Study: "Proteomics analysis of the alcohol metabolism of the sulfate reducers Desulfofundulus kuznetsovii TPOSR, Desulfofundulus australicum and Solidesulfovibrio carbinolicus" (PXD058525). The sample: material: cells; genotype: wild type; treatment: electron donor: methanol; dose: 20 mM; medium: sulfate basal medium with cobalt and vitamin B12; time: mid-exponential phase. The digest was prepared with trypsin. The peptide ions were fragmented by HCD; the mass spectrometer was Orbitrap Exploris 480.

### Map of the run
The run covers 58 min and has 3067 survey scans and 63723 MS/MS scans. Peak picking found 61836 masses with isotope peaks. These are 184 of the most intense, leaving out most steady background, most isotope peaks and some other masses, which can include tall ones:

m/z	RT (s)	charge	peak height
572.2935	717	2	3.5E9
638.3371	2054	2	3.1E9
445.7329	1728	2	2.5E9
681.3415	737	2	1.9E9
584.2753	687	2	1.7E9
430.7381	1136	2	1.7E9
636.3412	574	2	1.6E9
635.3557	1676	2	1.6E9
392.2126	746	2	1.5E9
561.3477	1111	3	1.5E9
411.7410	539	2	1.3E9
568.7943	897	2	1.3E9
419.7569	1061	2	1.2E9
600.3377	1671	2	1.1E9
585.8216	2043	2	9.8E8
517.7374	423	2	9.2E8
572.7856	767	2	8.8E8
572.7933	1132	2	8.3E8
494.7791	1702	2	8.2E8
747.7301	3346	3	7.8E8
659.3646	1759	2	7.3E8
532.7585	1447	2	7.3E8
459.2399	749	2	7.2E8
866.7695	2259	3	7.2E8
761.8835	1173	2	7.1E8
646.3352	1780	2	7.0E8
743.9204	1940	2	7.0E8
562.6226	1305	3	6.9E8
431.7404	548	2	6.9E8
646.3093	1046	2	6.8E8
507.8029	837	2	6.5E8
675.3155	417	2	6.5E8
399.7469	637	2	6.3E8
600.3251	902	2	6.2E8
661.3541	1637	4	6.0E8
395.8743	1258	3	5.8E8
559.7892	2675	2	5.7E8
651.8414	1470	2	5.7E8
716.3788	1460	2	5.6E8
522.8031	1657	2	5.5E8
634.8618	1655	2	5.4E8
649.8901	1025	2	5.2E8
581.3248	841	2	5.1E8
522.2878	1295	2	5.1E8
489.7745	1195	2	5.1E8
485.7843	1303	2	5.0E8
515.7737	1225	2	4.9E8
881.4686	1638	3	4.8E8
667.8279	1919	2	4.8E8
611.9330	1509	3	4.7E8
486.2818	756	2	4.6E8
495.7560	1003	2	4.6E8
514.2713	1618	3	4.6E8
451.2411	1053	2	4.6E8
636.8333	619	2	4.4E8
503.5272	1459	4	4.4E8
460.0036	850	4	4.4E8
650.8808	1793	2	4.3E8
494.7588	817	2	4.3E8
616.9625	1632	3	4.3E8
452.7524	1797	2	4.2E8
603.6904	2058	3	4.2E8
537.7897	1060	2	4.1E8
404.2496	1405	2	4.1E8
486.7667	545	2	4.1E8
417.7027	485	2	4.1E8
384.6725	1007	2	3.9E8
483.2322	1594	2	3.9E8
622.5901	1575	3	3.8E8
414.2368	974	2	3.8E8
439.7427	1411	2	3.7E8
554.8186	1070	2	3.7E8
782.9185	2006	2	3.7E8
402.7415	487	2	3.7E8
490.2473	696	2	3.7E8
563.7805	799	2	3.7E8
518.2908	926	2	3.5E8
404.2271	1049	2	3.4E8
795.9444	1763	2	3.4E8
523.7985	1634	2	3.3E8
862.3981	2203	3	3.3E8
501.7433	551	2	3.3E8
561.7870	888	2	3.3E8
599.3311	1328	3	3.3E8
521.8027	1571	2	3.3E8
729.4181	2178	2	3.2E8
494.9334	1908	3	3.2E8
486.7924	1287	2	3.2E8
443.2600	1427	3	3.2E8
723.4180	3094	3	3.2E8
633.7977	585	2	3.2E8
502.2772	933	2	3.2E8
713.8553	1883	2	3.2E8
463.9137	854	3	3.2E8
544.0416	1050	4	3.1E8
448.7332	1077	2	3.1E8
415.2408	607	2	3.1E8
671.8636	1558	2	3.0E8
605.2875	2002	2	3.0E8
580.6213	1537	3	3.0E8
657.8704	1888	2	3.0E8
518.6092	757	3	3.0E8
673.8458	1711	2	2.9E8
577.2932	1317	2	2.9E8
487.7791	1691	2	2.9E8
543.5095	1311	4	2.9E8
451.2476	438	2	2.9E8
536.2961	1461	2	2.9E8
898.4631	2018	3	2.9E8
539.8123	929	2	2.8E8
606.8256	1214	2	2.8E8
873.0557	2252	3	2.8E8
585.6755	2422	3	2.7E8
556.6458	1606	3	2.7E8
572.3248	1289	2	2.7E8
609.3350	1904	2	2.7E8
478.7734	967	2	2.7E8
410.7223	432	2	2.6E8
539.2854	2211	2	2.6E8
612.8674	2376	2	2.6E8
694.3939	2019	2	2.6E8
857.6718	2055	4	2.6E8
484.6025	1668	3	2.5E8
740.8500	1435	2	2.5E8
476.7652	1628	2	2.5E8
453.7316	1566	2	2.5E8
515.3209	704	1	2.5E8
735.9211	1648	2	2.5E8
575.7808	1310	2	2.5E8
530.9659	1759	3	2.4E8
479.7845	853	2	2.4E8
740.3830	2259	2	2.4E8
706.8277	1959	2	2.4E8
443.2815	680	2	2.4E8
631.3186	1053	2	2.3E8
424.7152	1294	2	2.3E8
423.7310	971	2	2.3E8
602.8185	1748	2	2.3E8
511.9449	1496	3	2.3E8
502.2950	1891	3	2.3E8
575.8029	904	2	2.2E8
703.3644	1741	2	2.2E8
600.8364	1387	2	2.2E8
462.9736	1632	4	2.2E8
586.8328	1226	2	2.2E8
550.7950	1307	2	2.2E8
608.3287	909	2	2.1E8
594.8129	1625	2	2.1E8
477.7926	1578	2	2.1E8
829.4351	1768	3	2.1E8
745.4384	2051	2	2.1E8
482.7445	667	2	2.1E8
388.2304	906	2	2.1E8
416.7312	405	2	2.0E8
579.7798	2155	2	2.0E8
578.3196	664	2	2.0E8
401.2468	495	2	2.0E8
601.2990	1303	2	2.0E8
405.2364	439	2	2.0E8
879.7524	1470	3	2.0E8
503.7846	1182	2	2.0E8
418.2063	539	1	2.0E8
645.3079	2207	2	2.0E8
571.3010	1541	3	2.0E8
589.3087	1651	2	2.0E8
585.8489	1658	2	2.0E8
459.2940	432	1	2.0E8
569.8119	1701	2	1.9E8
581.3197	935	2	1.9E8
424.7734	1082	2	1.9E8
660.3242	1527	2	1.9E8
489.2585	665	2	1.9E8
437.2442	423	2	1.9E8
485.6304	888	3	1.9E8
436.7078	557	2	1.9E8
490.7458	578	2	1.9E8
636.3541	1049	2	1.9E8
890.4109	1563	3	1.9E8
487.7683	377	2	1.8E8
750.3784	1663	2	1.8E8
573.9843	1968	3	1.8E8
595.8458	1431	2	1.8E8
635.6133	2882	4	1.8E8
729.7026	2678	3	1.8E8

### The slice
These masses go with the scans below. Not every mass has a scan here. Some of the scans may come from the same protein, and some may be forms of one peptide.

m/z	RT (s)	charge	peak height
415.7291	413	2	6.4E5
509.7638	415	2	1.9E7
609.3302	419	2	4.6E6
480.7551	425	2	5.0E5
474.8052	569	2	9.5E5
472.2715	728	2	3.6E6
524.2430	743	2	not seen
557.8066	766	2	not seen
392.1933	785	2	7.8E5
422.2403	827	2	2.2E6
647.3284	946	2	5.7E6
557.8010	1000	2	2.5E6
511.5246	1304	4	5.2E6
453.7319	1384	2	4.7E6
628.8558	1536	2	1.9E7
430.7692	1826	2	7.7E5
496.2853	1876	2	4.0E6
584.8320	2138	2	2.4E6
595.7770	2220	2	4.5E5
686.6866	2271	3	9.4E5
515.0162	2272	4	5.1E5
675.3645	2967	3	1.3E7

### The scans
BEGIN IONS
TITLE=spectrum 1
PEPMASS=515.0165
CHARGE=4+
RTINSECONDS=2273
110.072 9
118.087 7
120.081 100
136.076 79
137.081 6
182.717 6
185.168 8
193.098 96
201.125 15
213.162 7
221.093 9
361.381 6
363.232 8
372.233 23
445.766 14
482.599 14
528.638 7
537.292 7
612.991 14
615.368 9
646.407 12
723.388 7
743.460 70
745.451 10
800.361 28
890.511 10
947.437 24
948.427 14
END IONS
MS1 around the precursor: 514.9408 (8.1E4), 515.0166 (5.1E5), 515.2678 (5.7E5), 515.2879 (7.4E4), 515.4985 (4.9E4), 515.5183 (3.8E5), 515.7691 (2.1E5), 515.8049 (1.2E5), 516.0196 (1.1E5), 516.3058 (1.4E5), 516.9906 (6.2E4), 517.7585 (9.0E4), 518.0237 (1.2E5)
Candidate: GYDLYHEAAFFPFRVPK (confidence 90%)
Peak identities:
  110.072 imm H
  120.081 imm F
  136.076 imm Y
  137.081 imm Y+i
  193.098 a2
  221.093 b2
  372.233 y6²⁺
  445.766 y7²⁺
  482.599 y12³⁺
  612.991 y15³⁺
  646.407 y5
  723.388 y12²⁺
  743.460 y6
  890.511 y7
  947.437 b16-NH3²⁺

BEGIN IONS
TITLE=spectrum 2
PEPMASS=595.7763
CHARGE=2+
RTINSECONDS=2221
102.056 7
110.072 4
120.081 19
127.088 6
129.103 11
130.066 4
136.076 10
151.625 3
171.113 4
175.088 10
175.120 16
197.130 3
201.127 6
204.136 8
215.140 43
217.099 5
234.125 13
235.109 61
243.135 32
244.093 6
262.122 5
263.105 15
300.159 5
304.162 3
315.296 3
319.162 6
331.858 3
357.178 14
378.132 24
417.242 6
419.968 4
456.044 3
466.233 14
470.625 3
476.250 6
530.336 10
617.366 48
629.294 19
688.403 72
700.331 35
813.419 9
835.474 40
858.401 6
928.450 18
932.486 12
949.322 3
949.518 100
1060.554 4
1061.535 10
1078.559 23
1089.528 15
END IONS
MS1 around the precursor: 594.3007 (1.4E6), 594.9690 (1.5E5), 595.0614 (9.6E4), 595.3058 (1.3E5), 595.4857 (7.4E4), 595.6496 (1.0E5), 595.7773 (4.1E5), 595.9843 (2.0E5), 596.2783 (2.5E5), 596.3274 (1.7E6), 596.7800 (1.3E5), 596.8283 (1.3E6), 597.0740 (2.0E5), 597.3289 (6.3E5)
Candidate: DFDIAYFDGK (confidence 99%)
Peak identities:
  120.081 imm F
  129.103 y1-H2O
  136.076 imm Y
  204.136 y2
  235.109 a2
  263.105 b2
  300.159 DIA internal
  319.162 y3
  378.132 b3
  466.233 y4
  629.294 y5
  700.331 y6
  813.419 y7
  928.450 y8
Probable co-eluting peptide: LENFASLLER (2+, m/z 596.33): y1 175.120, b2 243.135, y2 304.162, b3 357.178, y4 530.336, y5 617.366, y6 688.403, y7 835.474, y8 949.518, y9 1078.559

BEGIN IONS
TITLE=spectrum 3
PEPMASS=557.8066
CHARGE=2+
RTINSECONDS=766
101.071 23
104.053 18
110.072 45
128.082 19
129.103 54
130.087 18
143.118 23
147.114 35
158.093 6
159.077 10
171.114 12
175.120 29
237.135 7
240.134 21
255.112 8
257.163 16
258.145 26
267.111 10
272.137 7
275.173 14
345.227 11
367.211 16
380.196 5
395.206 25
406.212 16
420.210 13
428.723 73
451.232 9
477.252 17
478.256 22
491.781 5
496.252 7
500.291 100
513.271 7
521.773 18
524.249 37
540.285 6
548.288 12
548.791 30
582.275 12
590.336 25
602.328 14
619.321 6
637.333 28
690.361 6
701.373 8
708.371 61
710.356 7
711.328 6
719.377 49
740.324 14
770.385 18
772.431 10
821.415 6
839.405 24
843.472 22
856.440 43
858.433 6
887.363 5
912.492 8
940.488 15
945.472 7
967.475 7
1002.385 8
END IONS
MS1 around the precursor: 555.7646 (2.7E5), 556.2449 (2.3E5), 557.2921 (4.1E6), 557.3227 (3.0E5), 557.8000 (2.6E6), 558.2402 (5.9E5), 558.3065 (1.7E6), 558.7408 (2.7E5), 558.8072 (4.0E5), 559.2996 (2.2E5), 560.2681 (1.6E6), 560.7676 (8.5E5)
Candidate: DRAGLGAEAVR (confidence 99%)
Peak identities:
  158.093 y1-NH3
  175.120 y1
  255.112 b2-NH3
  257.163 y2-NH3
  272.137 b2
  345.227 y3
  491.781 y10-NH3²⁺
  496.252 b5-NH3
  500.291 y10²⁺
  548.791 parent-H2O²⁺
  602.328 y6
  770.385 b8
  772.431 y8
  843.472 y9
  912.492 a10
  940.488 b10
Probable co-eluting peptide: ASVHEIAMQK (2+, m/z 557.29): y1 147.114, b2 159.077, b3 258.145, y2 275.173, b4 395.206, y3 406.212, y4 477.252, b5 524.249, y5 590.336, b6 637.333, b7 708.371, y6 719.377, y7 856.440, b9 967.475

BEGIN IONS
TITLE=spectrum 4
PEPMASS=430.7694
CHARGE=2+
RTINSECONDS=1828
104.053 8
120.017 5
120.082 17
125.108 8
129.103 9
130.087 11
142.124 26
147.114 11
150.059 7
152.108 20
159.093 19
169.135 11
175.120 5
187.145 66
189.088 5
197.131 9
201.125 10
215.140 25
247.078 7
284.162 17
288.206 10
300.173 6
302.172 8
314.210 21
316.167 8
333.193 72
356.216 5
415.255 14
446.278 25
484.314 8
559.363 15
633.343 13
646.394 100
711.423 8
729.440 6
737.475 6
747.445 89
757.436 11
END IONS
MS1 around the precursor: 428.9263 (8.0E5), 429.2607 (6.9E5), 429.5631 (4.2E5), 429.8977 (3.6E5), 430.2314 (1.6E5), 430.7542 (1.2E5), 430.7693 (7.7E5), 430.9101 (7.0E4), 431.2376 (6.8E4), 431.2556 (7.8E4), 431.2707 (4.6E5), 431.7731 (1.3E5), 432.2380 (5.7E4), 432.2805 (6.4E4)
Candidate: LTSLLWK (confidence 99%)
Peak identities:
  129.103 y1-H2O
  130.087 y1-NH3
  147.114 y1
  159.093 imm W
  187.145 a2
  189.088 TS internal
  197.131 b2-H2O
  201.125 SL internal
  215.140 b2
  284.162 b3-H2O
  300.173 LW internal
  302.172 b3
  314.210 SLL internal
  316.167 y2-NH3
  333.193 y2
  415.255 b4
  446.278 y3
  559.363 y4
  646.394 y5
  729.440 y6-H2O
  747.445 y6

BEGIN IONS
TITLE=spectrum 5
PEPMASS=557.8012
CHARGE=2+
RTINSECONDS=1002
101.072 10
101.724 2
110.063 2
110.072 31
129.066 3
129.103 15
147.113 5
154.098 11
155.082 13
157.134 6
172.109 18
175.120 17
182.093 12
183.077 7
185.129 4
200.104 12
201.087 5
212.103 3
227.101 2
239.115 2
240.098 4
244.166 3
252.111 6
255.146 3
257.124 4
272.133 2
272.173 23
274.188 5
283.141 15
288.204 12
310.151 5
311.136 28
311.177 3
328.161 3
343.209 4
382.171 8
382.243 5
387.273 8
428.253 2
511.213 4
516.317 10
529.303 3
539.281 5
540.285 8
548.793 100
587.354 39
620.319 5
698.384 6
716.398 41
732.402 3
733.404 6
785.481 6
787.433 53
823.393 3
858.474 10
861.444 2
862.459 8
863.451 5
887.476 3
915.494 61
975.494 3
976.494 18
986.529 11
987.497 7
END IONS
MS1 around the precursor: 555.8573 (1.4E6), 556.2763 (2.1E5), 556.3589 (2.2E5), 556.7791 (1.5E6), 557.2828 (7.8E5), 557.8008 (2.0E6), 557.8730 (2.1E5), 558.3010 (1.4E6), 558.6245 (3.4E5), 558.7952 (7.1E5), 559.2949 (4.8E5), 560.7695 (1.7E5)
Candidate: QAGAAEAELVR (confidence 99%)
Peak identities:
  101.072 a1
  129.066 AG internal
  172.109 a2
  175.120 y1
  182.093 b2-H2O
  183.077 b2-NH3
  200.104 b2
  201.087 AE internal
  239.115 b3-H2O
  240.098 b3-NH3
  257.124 b3
  274.188 y2
  310.151 b4-H2O
  311.136 b4-NH3
  328.161 b4
  382.171 b5-NH3
  387.273 y3
  511.213 b6-NH3
  516.317 y4
  548.793 parent-H2O²⁺
  587.354 y5
  698.384 y6-H2O
  716.398 y6
  787.433 y7
  823.393 b9-H2O
  858.474 y8
  915.494 y9
  986.529 y10

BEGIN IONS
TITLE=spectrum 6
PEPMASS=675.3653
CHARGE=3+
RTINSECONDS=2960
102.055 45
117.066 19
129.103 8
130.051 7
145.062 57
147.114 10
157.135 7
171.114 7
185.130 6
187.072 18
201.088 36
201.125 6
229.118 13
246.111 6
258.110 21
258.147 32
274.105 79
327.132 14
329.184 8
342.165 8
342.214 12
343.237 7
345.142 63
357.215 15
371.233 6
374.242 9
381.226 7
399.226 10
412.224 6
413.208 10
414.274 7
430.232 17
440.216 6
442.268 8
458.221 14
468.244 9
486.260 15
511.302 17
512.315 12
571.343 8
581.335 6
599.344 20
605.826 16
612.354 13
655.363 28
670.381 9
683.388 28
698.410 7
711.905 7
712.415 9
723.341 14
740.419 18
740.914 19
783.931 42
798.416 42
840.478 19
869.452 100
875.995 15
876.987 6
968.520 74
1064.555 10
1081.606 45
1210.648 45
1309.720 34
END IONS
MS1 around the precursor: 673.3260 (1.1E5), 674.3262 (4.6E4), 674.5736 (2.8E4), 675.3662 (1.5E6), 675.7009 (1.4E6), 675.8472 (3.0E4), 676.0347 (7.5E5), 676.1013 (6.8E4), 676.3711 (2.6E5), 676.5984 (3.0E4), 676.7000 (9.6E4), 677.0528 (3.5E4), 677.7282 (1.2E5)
Candidate: SGEALSGIVELVADATHQVK (confidence 99%)
Peak identities:
  102.055 imm E
  117.066 a2
  129.103 y1-H2O
  145.062 b2
  147.114 y1
  157.135 AL-CO internal
  171.114 GI internal
  185.130 AL internal
  187.072 GE internal
  201.088 EA internal
  201.125 LS internal
  229.118 VE internal
  246.111 a3
  258.110 GEA internal
  258.147 LSG internal
  274.105 b3
  327.132 b4-H2O
  329.184 ALSG internal
  345.142 b4
  357.215 y3-NH3
  371.233 LSGI internal
  374.242 y3
  399.226 GIVE internal
  440.216 b5-H2O
  511.302 y4
  605.826 y11²⁺
  612.354 y5
  655.363 y12²⁺
  683.388 y6
  711.905 y13²⁺
  740.419 y14²⁺
  740.914 y14²⁺+i
  783.931 y15²⁺
  798.416 y7
  840.478 y16²⁺
  869.452 y8
  875.995 y17²⁺
  968.520 y9
  1081.606 y10
  1210.648 y11
  1309.720 y12

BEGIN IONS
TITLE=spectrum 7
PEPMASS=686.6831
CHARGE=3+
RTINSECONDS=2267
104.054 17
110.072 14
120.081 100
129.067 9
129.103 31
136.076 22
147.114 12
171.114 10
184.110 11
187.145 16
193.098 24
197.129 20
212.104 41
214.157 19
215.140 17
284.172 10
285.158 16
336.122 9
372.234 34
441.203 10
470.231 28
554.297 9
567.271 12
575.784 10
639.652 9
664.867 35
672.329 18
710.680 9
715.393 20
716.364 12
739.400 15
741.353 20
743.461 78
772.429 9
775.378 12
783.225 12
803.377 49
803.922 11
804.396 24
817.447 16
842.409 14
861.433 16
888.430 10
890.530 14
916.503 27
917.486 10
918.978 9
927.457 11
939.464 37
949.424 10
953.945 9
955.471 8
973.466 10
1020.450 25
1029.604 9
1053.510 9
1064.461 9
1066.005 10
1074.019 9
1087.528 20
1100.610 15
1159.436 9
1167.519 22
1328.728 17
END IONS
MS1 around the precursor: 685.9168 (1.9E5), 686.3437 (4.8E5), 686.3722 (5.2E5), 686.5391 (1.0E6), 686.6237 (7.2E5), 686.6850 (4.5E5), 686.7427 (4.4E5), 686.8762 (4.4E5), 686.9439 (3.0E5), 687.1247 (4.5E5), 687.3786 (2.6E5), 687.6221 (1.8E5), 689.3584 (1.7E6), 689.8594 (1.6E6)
Candidate: GYDLYHEAAFFPFRVPK picked at isotope +1 (confidence 85%)
Peak identities:
  110.072 imm H
  120.081 imm F
  129.103 y1-H2O
  136.076 imm Y
  147.114 y1
  193.098 a2
  336.122 b3
  372.234 y6²⁺
  743.461 y6
  890.530 y7
  918.978 y15²⁺
  1020.450 b9
  1167.519 b10

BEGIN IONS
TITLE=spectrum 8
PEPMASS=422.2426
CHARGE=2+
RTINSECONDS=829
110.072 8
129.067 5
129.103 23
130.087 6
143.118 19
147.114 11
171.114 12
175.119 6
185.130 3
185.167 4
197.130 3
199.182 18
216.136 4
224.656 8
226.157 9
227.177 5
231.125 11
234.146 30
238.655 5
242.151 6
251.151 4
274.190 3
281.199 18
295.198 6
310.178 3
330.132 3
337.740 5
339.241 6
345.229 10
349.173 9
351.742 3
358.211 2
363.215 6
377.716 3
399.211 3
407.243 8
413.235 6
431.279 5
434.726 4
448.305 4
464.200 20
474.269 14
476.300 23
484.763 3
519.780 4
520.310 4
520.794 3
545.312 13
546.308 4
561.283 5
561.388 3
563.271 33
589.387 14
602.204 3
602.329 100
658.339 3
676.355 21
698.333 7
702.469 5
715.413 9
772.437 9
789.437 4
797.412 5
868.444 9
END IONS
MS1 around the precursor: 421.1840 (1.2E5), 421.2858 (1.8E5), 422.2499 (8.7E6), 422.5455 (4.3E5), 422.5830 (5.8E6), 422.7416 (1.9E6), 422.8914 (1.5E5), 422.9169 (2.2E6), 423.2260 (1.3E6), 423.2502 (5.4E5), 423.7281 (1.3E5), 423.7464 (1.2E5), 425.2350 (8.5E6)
Relative to scan 3, this peptide measures about 271.13 Da lighter. The peaks in common include that scan's y1, y3, y6 and y8.
Candidate: AGLGAEAVR (confidence 99%)
Peak identities:
  129.067 b2
  175.119 y1
  242.151 b3
  274.190 y2
  345.229 y3
  358.211 y7²⁺
  377.716 y8-H2O²⁺
  413.235 parent-H2O²⁺
  474.269 y4
  545.312 y5
  602.329 y6
  715.413 y7
  772.437 y8
Probable co-eluting peptide: PKHILIVDDSK (3+, m/z 422.25): y1 147.114, b2 226.157, y2 234.146, y3 349.173, b3 363.215, y4 464.200, b4 476.300, y5 563.271, b5 589.387, y6 676.355, b6 702.469, y7 789.437

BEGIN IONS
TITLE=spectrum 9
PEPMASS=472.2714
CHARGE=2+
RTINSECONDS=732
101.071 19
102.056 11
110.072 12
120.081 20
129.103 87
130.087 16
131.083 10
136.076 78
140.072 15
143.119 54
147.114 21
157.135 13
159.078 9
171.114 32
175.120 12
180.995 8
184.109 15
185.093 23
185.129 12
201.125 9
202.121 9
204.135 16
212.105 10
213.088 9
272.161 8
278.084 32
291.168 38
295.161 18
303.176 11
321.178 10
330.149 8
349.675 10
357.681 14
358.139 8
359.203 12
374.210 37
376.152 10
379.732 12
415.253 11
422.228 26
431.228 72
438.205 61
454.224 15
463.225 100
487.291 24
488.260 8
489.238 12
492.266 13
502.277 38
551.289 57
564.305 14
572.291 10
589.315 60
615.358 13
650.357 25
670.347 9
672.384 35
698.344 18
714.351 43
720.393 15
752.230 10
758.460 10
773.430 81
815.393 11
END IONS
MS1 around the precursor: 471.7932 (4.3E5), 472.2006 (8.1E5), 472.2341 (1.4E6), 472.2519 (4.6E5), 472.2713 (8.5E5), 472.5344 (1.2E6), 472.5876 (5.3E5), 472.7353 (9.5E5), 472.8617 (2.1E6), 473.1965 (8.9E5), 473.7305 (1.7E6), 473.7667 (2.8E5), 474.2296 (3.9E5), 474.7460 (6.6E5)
Candidate: AVTGIQAGAR (confidence 99%)
Peak identities:
  101.071 imm Q
  143.119 a2
  171.114 b2
  175.120 y1
  272.161 b3
  303.176 y3
  374.210 y4
  502.277 y5
  615.358 y6
  672.384 y7
  773.430 y8
Probable co-eluting peptide: QTYLM[+15.9949]SGK (2+, m/z 472.23): y1 147.114, y2 204.135, y3 291.168, y4 438.205, y5 551.289, y6 714.351

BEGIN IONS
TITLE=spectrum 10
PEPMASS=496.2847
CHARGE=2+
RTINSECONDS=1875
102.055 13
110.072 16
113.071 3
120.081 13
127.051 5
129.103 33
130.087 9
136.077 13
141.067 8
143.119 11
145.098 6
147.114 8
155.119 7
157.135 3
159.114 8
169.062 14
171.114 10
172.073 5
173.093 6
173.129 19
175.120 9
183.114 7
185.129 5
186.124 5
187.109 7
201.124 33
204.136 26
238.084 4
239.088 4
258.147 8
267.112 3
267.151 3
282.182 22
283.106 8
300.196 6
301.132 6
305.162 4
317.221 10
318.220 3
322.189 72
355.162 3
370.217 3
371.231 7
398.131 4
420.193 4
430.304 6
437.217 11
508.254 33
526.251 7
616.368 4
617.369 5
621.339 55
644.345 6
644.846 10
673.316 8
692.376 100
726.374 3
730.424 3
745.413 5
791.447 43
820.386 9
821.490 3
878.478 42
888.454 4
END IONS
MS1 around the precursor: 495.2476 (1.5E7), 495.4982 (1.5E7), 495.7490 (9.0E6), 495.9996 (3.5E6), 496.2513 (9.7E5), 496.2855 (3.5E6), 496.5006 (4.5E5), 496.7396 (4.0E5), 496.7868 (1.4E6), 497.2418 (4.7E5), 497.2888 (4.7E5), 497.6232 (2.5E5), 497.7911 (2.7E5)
Candidate: LSVALADFR (confidence 99%)
Peak identities:
  120.081 imm F
  143.119 VA-CO internal
  157.135 AL-CO internal
  159.114 SV-CO internal
  171.114 VA internal
  173.129 a2
  175.120 y1
  183.114 b2-H2O
  185.129 AL internal
  187.109 SV internal
  201.124 b2
  258.147 SVA internal
  282.182 b3-H2O
  300.196 b3
  305.162 y2-NH3
  322.189 y2
  371.231 b4
  420.193 y3-NH3
  437.217 y3
  508.254 y4
  621.339 y5
  692.376 y6
  791.447 y7
  878.478 y8
Probable co-eluting peptide: EGNDLYHEFKEADILGK (4+, m/z 495.25): y1 147.114, y2 204.136, y3 317.221, y4 430.304, y6 616.368, y7 745.413

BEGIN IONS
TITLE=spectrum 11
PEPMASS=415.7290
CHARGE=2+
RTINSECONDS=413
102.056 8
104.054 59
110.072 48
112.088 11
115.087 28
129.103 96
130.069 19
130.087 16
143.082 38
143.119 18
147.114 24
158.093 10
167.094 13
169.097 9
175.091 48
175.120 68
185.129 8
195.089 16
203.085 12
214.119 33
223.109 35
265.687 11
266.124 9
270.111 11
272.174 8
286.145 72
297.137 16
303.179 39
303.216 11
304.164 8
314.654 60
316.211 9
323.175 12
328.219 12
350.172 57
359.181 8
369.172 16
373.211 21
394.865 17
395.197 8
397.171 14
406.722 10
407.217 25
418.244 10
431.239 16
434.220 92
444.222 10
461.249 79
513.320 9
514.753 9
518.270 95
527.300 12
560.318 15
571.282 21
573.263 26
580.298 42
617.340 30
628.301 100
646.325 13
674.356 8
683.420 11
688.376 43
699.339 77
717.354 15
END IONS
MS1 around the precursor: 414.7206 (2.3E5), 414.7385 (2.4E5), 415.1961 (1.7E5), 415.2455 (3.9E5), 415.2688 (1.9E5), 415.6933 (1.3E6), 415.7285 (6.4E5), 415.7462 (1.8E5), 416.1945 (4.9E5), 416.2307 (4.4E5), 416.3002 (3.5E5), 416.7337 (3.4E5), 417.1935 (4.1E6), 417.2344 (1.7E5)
Candidate: AAAVSGQAR (confidence 85%)
Peak identities:
  112.088 imm R-NH3
  115.087 a2
  143.082 b2
  158.093 y1-NH3
  175.120 y1
  214.119 b3
  406.722 parent-H2O²⁺
  407.217 parent-NH3²⁺
  431.239 y4
  518.270 y5
  617.340 y6
  688.376 y7

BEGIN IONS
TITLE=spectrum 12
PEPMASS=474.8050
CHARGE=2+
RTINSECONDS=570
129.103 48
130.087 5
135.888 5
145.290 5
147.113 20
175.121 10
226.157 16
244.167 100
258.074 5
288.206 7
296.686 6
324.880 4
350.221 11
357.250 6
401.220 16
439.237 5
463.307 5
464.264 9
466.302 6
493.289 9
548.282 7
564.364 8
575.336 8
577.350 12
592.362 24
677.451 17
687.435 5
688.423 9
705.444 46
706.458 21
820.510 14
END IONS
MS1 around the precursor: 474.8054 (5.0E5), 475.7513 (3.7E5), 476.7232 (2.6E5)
Candidate: KNLHVIPK (confidence 99%)
Peak identities:
  129.103 y1-H2O
  130.087 y1-NH3
  147.113 y1
  226.157 y2-H2O
  244.167 y2
  296.686 b5²⁺
  350.221 LHV internal
  357.250 y3
  463.307 LHVI internal
  464.264 NLHV internal
  493.289 b4
  564.364 a5
  575.336 b5-NH3
  592.362 b5
  677.451 a6
  687.435 b6-H2O
  688.423 b6-NH3
  705.444 b6
  706.458 y6
  820.510 y7

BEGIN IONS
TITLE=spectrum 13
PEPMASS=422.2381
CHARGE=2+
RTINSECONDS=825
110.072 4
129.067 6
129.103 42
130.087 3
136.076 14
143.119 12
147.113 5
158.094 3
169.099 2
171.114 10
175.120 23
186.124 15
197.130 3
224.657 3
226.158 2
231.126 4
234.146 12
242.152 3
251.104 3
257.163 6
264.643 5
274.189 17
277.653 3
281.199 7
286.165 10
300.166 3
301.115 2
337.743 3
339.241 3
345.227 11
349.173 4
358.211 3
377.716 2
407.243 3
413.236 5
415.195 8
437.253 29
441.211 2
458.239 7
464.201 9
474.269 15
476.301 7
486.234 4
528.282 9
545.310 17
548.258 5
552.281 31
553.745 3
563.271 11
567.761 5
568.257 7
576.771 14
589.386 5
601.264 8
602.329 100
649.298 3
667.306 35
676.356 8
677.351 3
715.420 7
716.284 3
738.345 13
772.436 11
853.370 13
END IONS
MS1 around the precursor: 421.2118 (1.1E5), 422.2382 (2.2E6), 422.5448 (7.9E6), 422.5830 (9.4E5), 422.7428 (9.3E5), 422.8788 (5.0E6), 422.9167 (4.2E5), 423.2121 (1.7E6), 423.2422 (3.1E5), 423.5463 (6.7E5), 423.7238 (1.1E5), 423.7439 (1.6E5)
Same precursor as scan 8 and at about the same time. Shared peaks include that scan's y2, y3, y4, y5, y6, y7, y7²⁺ and y8.
Candidate: AGLGAEAVR (confidence 99%)
Peak identities:
  129.067 b2
  143.119 GL-CO internal
  158.094 y1-NH3
  171.114 GL internal
  175.120 y1
  242.152 b3
  257.163 y2-NH3
  264.643 y5-NH3²⁺
  274.189 y2
  345.227 y3
  358.211 y7²⁺
  377.716 y8-H2O²⁺
  413.236 parent-H2O²⁺
  474.269 y4
  528.282 y5-NH3
  545.310 y5
  552.281 b7-H2O
  602.329 y6
  715.420 y7
  772.436 y8
Probable co-eluting peptide: PKHILIVDDSK (3+, m/z 422.25): y1 147.113, b2 226.158, y2 234.146, y3 349.173, y4 464.201, b4 476.301, y5 563.271, b5 589.386, y6 676.356

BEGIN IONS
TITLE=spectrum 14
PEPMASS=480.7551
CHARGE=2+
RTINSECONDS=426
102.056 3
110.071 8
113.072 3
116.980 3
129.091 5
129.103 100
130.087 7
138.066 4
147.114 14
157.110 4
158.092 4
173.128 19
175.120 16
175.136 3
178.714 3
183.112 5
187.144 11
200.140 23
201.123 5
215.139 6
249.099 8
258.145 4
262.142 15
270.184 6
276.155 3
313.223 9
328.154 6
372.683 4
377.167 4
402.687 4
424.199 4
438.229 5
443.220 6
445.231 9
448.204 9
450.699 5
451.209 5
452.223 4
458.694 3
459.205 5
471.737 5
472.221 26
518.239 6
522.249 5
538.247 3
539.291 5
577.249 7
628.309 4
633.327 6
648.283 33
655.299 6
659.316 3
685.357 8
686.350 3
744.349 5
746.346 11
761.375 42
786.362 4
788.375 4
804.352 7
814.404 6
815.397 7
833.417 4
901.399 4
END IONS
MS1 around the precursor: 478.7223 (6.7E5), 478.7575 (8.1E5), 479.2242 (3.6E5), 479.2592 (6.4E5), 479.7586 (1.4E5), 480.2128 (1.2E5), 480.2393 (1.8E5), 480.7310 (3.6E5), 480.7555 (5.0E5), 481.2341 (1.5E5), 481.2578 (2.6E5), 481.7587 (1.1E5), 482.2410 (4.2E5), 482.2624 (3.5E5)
Candidate: AKIAEADDK (confidence 99%)
Peak identities:
  102.056 imm E
  129.103 y1-H2O
  130.087 y1-NH3
  147.114 y1
  183.112 b2-NH3
  200.140 b2
  262.142 y2
  313.223 b3
  377.167 y3
  445.231 y8²⁺
  448.204 y4
  577.249 y5
  648.283 y6
  744.349 y7-NH3
  761.375 y7
  814.404 b8

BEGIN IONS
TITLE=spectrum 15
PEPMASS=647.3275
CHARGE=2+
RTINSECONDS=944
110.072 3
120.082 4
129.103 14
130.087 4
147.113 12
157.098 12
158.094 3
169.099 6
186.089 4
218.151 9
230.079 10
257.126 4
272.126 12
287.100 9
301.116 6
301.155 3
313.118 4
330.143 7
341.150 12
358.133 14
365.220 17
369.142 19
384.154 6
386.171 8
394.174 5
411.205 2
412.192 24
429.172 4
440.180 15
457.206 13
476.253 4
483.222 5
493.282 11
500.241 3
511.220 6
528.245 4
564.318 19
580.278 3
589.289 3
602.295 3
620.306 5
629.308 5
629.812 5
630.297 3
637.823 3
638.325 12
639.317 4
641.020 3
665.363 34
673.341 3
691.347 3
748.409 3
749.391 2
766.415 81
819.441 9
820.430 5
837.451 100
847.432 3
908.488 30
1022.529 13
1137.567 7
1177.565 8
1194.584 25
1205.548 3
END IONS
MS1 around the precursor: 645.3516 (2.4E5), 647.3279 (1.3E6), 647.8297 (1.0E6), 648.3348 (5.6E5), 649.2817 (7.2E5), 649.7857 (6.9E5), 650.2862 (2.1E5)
Candidate: VGDNAATTAQFAK (confidence 99%)
Peak identities:
  120.082 imm F
  129.103 a2
  130.087 y1-NH3
  147.113 y1
  157.098 b2
  158.094 NA-CO internal
  186.089 NA internal
  218.151 y2
  230.079 DN internal
  257.126 NAA internal
  272.126 b3
  287.100 GDN internal
  301.116 DNA internal
  301.155 TAQ internal
  365.220 y3
  369.142 b4-NH3
  386.171 b4
  440.180 b5-NH3
  457.206 b5
  476.253 y4-NH3
  493.282 y4
  511.220 b6-NH3
  528.245 b6
  564.318 y5
  638.325 parent-H2O²⁺
  665.363 y6
  748.409 y7-H2O
  749.391 y7-NH3
  766.415 y7
  819.441 y8-H2O
  820.430 y8-NH3
  837.451 y8
  908.488 y9
  1022.529 y10
  1137.567 y11
  1177.565 y12-NH3
  1194.584 y12

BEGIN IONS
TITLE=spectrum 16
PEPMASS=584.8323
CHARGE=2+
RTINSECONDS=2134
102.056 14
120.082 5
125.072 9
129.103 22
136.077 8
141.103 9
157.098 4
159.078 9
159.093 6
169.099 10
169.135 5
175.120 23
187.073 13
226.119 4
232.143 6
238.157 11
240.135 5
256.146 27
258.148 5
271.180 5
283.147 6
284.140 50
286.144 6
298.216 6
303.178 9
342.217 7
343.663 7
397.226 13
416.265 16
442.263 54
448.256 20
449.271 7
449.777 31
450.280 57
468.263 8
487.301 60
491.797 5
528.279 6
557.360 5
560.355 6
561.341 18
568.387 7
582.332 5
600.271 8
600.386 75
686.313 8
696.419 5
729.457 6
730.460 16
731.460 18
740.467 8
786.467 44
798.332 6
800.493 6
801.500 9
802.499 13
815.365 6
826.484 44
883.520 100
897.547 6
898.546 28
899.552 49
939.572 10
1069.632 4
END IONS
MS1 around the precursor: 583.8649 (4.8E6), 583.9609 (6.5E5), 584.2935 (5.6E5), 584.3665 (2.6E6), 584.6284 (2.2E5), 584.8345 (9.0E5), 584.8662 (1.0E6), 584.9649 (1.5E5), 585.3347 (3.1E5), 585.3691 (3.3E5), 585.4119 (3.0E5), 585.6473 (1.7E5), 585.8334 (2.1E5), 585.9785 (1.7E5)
Candidate: ADVPWIAIAGR (confidence 99%)
Peak identities:
  159.078 a2
  159.093 imm W
  175.120 y1
  187.073 b2
  232.143 y2
  258.148 a3
  286.144 b3
  298.216 IAI internal
  303.178 y3
  397.226 PWI internal
  416.265 y4
  442.263 y8²⁺
  468.263 PWIA internal
  487.301 y5
  491.797 y9²⁺
  600.386 y6
  786.467 y7
  883.520 y8

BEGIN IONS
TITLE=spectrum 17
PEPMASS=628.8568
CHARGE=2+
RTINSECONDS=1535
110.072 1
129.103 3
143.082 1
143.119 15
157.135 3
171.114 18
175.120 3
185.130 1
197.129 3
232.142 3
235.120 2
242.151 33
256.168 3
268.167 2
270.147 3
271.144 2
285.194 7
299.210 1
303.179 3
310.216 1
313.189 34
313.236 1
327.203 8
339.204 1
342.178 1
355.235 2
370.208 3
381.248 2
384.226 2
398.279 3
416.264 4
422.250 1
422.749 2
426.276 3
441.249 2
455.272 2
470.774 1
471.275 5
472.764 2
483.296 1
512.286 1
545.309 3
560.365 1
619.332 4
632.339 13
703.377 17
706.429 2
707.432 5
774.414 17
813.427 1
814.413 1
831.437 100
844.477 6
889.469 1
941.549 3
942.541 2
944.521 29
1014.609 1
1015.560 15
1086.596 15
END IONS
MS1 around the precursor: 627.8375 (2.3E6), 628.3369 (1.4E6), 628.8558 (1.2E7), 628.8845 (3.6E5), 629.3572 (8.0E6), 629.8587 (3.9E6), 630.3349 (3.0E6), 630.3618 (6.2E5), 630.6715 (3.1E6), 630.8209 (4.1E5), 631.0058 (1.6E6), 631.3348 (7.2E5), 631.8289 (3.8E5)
Candidate: AVAAIGAASELAGR (confidence 99%)
Peak identities:
  143.082 AA internal
  143.119 a2
  157.135 AI-CO internal
  171.114 b2
  175.120 y1
  185.130 AI internal
  232.142 y2
  242.151 b3
  256.168 AAI internal
  285.194 a4
  303.179 y3
  313.189 b4
  355.235 VAAI internal
  398.279 a5
  416.264 y4
  426.276 b5
  472.764 y10²⁺
  483.296 b6
  545.309 y5
  632.339 y6
  703.377 y7
  774.414 y8
  813.427 y9-H2O
  814.413 y9-NH3
  831.437 y9
  944.521 y10
  1015.560 y11
  1086.596 y12

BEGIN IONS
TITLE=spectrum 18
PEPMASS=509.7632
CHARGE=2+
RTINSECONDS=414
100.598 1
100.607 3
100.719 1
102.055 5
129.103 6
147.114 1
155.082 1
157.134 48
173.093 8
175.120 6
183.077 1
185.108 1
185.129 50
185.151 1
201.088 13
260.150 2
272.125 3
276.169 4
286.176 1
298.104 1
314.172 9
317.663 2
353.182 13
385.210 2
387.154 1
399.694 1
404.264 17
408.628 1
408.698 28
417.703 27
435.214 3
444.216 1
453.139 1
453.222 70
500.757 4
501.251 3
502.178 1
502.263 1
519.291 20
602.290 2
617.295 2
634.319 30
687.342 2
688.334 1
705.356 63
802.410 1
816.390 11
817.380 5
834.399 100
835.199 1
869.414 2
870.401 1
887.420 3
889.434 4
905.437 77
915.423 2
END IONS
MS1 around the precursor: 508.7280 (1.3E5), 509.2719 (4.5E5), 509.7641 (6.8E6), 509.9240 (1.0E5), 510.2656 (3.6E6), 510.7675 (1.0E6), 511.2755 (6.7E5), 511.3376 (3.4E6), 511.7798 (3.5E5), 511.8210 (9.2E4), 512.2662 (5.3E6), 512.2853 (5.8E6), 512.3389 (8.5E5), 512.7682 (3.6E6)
Candidate: IAEADDKTR (confidence 99%)
Peak identities:
  102.055 imm E
  157.134 a2
  173.093 AE-CO internal
  175.120 y1
  183.077 AE-H2O internal
  185.129 b2
  201.088 AE internal
  260.150 y4²⁺
  272.125 AEA internal
  276.169 y2
  286.176 a3
  314.172 b3
  317.663 y5²⁺
  353.182 y6²⁺
  385.210 b4
  387.154 AEAD internal
  404.264 y3
  408.698 y7-H2O²⁺
  417.703 y7²⁺
  444.216 y8-H2O²⁺
  453.222 y8²⁺
  500.757 parent-H2O²⁺
  501.251 parent-NH3²⁺
  502.263 y4-NH3
  519.291 y4
  617.295 y5-NH3
  634.319 y5
  687.342 y6-H2O
  688.334 y6-NH3
  705.356 y6
  816.390 y7-H2O
  817.380 y7-NH3
  834.399 y7
  887.420 y8-H2O
  905.437 y8

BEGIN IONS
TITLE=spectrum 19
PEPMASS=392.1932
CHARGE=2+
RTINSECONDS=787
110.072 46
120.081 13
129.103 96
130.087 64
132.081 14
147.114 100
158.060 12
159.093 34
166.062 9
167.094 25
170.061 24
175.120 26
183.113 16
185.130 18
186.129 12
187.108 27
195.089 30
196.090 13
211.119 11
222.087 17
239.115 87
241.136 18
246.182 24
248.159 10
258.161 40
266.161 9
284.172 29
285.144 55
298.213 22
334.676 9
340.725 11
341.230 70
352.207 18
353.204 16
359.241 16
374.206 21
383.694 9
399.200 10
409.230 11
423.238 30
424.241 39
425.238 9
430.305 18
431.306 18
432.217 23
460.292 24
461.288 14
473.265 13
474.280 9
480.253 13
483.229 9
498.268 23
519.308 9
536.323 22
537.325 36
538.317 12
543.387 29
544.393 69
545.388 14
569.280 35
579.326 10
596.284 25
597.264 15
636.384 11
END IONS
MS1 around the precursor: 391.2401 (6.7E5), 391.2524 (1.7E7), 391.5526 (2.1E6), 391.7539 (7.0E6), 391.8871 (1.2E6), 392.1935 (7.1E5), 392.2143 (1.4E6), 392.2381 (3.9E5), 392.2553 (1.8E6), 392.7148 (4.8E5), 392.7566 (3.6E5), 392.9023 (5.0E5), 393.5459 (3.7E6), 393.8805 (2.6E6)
Candidate: not identified

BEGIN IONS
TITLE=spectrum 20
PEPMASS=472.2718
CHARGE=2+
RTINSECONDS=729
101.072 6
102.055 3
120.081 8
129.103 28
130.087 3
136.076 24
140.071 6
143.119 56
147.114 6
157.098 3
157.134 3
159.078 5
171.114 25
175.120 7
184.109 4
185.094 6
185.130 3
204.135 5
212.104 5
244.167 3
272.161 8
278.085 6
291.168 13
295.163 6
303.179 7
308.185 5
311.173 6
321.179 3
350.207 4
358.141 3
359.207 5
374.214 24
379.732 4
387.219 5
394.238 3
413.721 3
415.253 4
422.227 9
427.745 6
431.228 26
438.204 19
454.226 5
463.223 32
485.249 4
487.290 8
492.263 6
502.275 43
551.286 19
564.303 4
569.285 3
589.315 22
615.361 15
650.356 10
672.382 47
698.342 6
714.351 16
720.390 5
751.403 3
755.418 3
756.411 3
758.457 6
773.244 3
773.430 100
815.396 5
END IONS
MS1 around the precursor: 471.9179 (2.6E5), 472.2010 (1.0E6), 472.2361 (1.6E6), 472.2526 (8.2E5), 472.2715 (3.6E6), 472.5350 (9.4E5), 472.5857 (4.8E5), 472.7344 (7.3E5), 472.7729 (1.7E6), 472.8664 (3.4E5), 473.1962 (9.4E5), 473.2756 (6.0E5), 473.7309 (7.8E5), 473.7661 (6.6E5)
The same precursor as scan 9 and at about the same time. Recurring here: scan 9's b3, y1, y3, y4, y5, y6, y7 and y8.
Candidate: AVTGIQAGAR (confidence 99%)
Peak identities:
  101.072 imm Q
  143.119 a2
  159.078 TG internal
  171.114 b2
  175.120 y1
  244.167 a3
  272.161 b3
  303.179 y3
  308.185 y6²⁺
  311.173 b4-H2O
  374.214 y4
  387.219 y8²⁺
  427.745 y9-H2O²⁺
  485.249 y5-NH3
  502.275 y5
  615.361 y6
  672.382 y7
  755.418 y8-H2O
  756.411 y8-NH3
  773.430 y8
Probable co-eluting peptide: QTYLM[+15.9949]SGK (2+, m/z 472.23): y1 147.114, y2 204.135, y3 291.168, y4 438.204, y5 551.286, y6 714.351, y7 815.396

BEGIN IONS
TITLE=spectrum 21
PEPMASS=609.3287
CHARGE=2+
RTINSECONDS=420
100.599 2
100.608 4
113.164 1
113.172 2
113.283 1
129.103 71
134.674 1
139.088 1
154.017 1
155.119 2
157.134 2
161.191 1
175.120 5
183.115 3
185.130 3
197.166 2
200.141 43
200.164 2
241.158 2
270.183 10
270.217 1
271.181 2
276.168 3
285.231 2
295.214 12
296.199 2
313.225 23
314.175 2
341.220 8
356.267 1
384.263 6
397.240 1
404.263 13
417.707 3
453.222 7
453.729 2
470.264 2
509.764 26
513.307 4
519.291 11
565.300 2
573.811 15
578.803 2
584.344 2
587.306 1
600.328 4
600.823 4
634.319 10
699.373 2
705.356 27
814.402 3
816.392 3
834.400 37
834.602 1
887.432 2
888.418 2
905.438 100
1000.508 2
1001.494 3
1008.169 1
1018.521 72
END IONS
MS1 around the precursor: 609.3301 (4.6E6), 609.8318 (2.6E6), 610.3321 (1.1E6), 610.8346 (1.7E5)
Compared with scan 18, this peptide measures about 199.13 Da heavier. Shared peaks include that scan's y3, y4, y5, y6, y7, y7²⁺, y8 and y8²⁺. Shifted by that mass: that scan's b2 to 384.263 (b4 here), b3 to 513.307 (b5 here), b4 to 584.344 (b6 here).
Candidate: AKIAEADDKTR (confidence 99%)
Peak identities:
  157.134 IA-CO internal
  175.120 y1
  183.115 b2-NH3
  185.130 IA internal
  200.141 b2
  276.168 y2
  285.231 a3
  295.214 b3-H2O
  296.199 b3-NH3
  313.225 b3
  314.175 IAE internal
  356.267 a4
  384.263 b4
  404.263 y3
  417.707 y7²⁺
  453.222 y8²⁺
  509.764 y9²⁺
  513.307 b5
  519.291 y4
  565.300 y10-NH3²⁺
  573.811 y10²⁺
  584.344 b6
  600.328 parent-H2O²⁺
  600.823 parent-NH3²⁺
  634.319 y5
  699.373 b7
  705.356 y6
  814.402 b8
  816.392 y7-H2O
  834.400 y7
  887.432 y8-H2O
  888.418 y8-NH3
  905.438 y8
  1000.508 y9-H2O
  1001.494 y9-NH3
  1018.521 y9

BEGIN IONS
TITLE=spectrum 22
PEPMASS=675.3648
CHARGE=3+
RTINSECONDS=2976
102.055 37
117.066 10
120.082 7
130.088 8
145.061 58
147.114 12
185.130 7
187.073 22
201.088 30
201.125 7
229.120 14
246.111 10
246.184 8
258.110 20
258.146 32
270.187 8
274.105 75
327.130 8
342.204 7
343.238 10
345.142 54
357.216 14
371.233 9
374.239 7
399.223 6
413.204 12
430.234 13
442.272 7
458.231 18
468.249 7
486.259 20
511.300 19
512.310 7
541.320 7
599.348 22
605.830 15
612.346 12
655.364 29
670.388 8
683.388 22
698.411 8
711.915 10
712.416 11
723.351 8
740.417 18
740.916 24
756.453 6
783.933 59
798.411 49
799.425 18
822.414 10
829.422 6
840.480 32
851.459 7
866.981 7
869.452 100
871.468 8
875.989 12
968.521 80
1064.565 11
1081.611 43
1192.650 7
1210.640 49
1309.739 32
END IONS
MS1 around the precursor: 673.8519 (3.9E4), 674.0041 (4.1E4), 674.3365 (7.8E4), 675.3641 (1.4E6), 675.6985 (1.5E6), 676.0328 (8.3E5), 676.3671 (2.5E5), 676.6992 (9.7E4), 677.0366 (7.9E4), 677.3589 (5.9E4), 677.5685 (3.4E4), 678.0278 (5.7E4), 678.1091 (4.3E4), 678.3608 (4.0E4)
Same precursor as scan 6 and at about the same time. Recurring here: scan 6's y11²⁺, y12, y12²⁺, y13²⁺, y14²⁺, y15²⁺, y16²⁺ and y17²⁺.
Candidate: SGEALSGIVELVADATHQVK (confidence 99%)
Peak identities:
  102.055 imm E
  117.066 a2
  130.088 y1-NH3
  145.061 b2
  147.114 y1
  185.130 AL internal
  187.073 GE internal
  201.088 EA internal
  201.125 LS internal
  229.120 VE internal
  246.111 a3
  246.184 y2
  258.110 GEA internal
  258.146 LSG internal
  274.105 b3
  327.130 b4-H2O
  342.204 y6²⁺
  345.142 b4
  357.216 y3-NH3
  371.233 LSGI internal
  374.239 y3
  430.234 a5
  458.231 b5
  511.300 y4
  605.830 y11²⁺
  612.346 y5
  655.364 y12²⁺
  683.388 y6
  711.915 y13²⁺
  712.416 y13²⁺+i
  740.417 y14²⁺
  740.916 y14²⁺+i
  783.933 y15²⁺
  798.411 y7
  840.480 y16²⁺
  866.981 y17-H2O²⁺
  869.452 y8
  875.989 y17²⁺
  968.521 y9
  1064.565 y10-NH3
  1081.611 y10
  1192.650 y11-H2O
  1210.640 y11
  1309.739 y12

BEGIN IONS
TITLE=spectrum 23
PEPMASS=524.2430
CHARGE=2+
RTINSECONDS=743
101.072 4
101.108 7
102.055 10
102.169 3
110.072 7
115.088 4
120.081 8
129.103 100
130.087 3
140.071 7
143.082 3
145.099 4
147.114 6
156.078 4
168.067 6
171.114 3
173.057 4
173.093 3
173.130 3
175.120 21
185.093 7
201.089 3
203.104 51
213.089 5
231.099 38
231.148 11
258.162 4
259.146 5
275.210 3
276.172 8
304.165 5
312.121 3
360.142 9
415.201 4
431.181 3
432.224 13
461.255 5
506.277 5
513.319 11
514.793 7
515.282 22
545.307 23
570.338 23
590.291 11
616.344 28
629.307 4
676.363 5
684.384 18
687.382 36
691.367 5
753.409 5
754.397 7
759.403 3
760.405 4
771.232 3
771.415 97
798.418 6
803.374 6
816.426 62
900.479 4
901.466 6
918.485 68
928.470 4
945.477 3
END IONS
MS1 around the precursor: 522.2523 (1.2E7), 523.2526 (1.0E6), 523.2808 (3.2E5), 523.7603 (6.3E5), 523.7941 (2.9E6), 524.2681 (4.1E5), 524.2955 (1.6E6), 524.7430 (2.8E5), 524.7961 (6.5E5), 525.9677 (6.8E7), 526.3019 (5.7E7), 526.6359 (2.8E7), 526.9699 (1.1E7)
Candidate: DGDGLETAGGR (confidence 60%)
Peak identities:
  102.055 imm E
  173.057 b2
  175.120 y1
  461.255 y5
  590.291 y6
  760.405 y8

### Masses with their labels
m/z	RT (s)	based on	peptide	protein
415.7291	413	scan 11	AAAVSGQAR	Methyl-accepting chemotaxis protein (A0A4P6HLA5)
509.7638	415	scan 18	IAEADDKTR	Methyl-accepting chemotaxis protein (A0A4P6HLA5)
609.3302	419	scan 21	AKIAEADDKTR	Methyl-accepting chemotaxis protein (A0A4P6HLA5)
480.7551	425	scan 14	AKIAEADDK	Methyl-accepting chemotaxis protein (A0A4P6HLA5)
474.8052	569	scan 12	KNLHVIPK	Glycosyltransferase family 1 protein (A0A4P6HPE0)
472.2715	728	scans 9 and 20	AVTGIQAGAR	Methyl-accepting chemotaxis protein (A0A4P6HLA5)
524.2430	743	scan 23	DGDGLETAGGR (uncertain)	Methyl-accepting chemotaxis protein (A0A4P6HLA5), if the peptide is right
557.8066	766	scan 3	DRAGLGAEAVR	Methyl-accepting chemotaxis protein (A0A4P6HLA5)
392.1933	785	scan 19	no label	-
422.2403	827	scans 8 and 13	AGLGAEAVR	Methyl-accepting chemotaxis protein (A0A4P6HLA5)
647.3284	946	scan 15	VGDNAATTAQFAK	Methyl-accepting chemotaxis protein (A0A4P6HLA5)
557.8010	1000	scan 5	QAGAAEAELVR	Methyl-accepting chemotaxis protein (A0A4P6HLA5)
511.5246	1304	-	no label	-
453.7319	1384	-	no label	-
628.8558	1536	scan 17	AVAAIGAASELAGR	Methyl-accepting chemotaxis protein (A0A4P6HLA5)
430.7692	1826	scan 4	LTSLLWK	Glycosyltransferase family 1 protein (A0A4P6HPE0)
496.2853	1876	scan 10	LSVALADFR	Methyl-accepting chemotaxis protein (A0A4P6HLA5)
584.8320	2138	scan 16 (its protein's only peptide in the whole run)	ADVPWIAIAGR	Precorrin-8X methylmutase (A0A4P6HP15) (rests on one peptide)
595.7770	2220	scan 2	DFDIAYFDGK	Glycosyltransferase family 1 protein (A0A4P6HPE0)
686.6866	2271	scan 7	GYDLYHEAAFFPFRVPK picked at isotope +1	Glycosyltransferase family 1 protein (A0A4P6HPE0)
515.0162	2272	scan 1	GYDLYHEAAFFPFRVPK	Glycosyltransferase family 1 protein (A0A4P6HPE0)
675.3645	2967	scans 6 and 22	SGEALSGIVELVADATHQVK	Methyl-accepting chemotaxis protein (A0A4P6HLA5)

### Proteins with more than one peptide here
- Scans 1, 2, 4, 7 and 12: 4 peptides of Glycosyltransferase family 1 protein (C3Y92_18715, A0A4P6HPE0, Solidesulfovibrio carbinolicus). These scans cover residues 38-47, 66-72, 99-115 and 217-224 of its 371 residues.
- Scans 3, 5, 6, 8, 9, 10, 11, 13, 14, 15, 17, 18, 20, 21 and 22: 12 peptides of Methyl-accepting chemotaxis protein (C3Y92_00820, A0A4P6HLA5, Solidesulfovibrio carbinolicus). These scans cover residues 45-55, 64-76, 84-92, 269-279, 373-392, 481-490 and 499-532 of its 611 residues. Scan 23 may belong here too.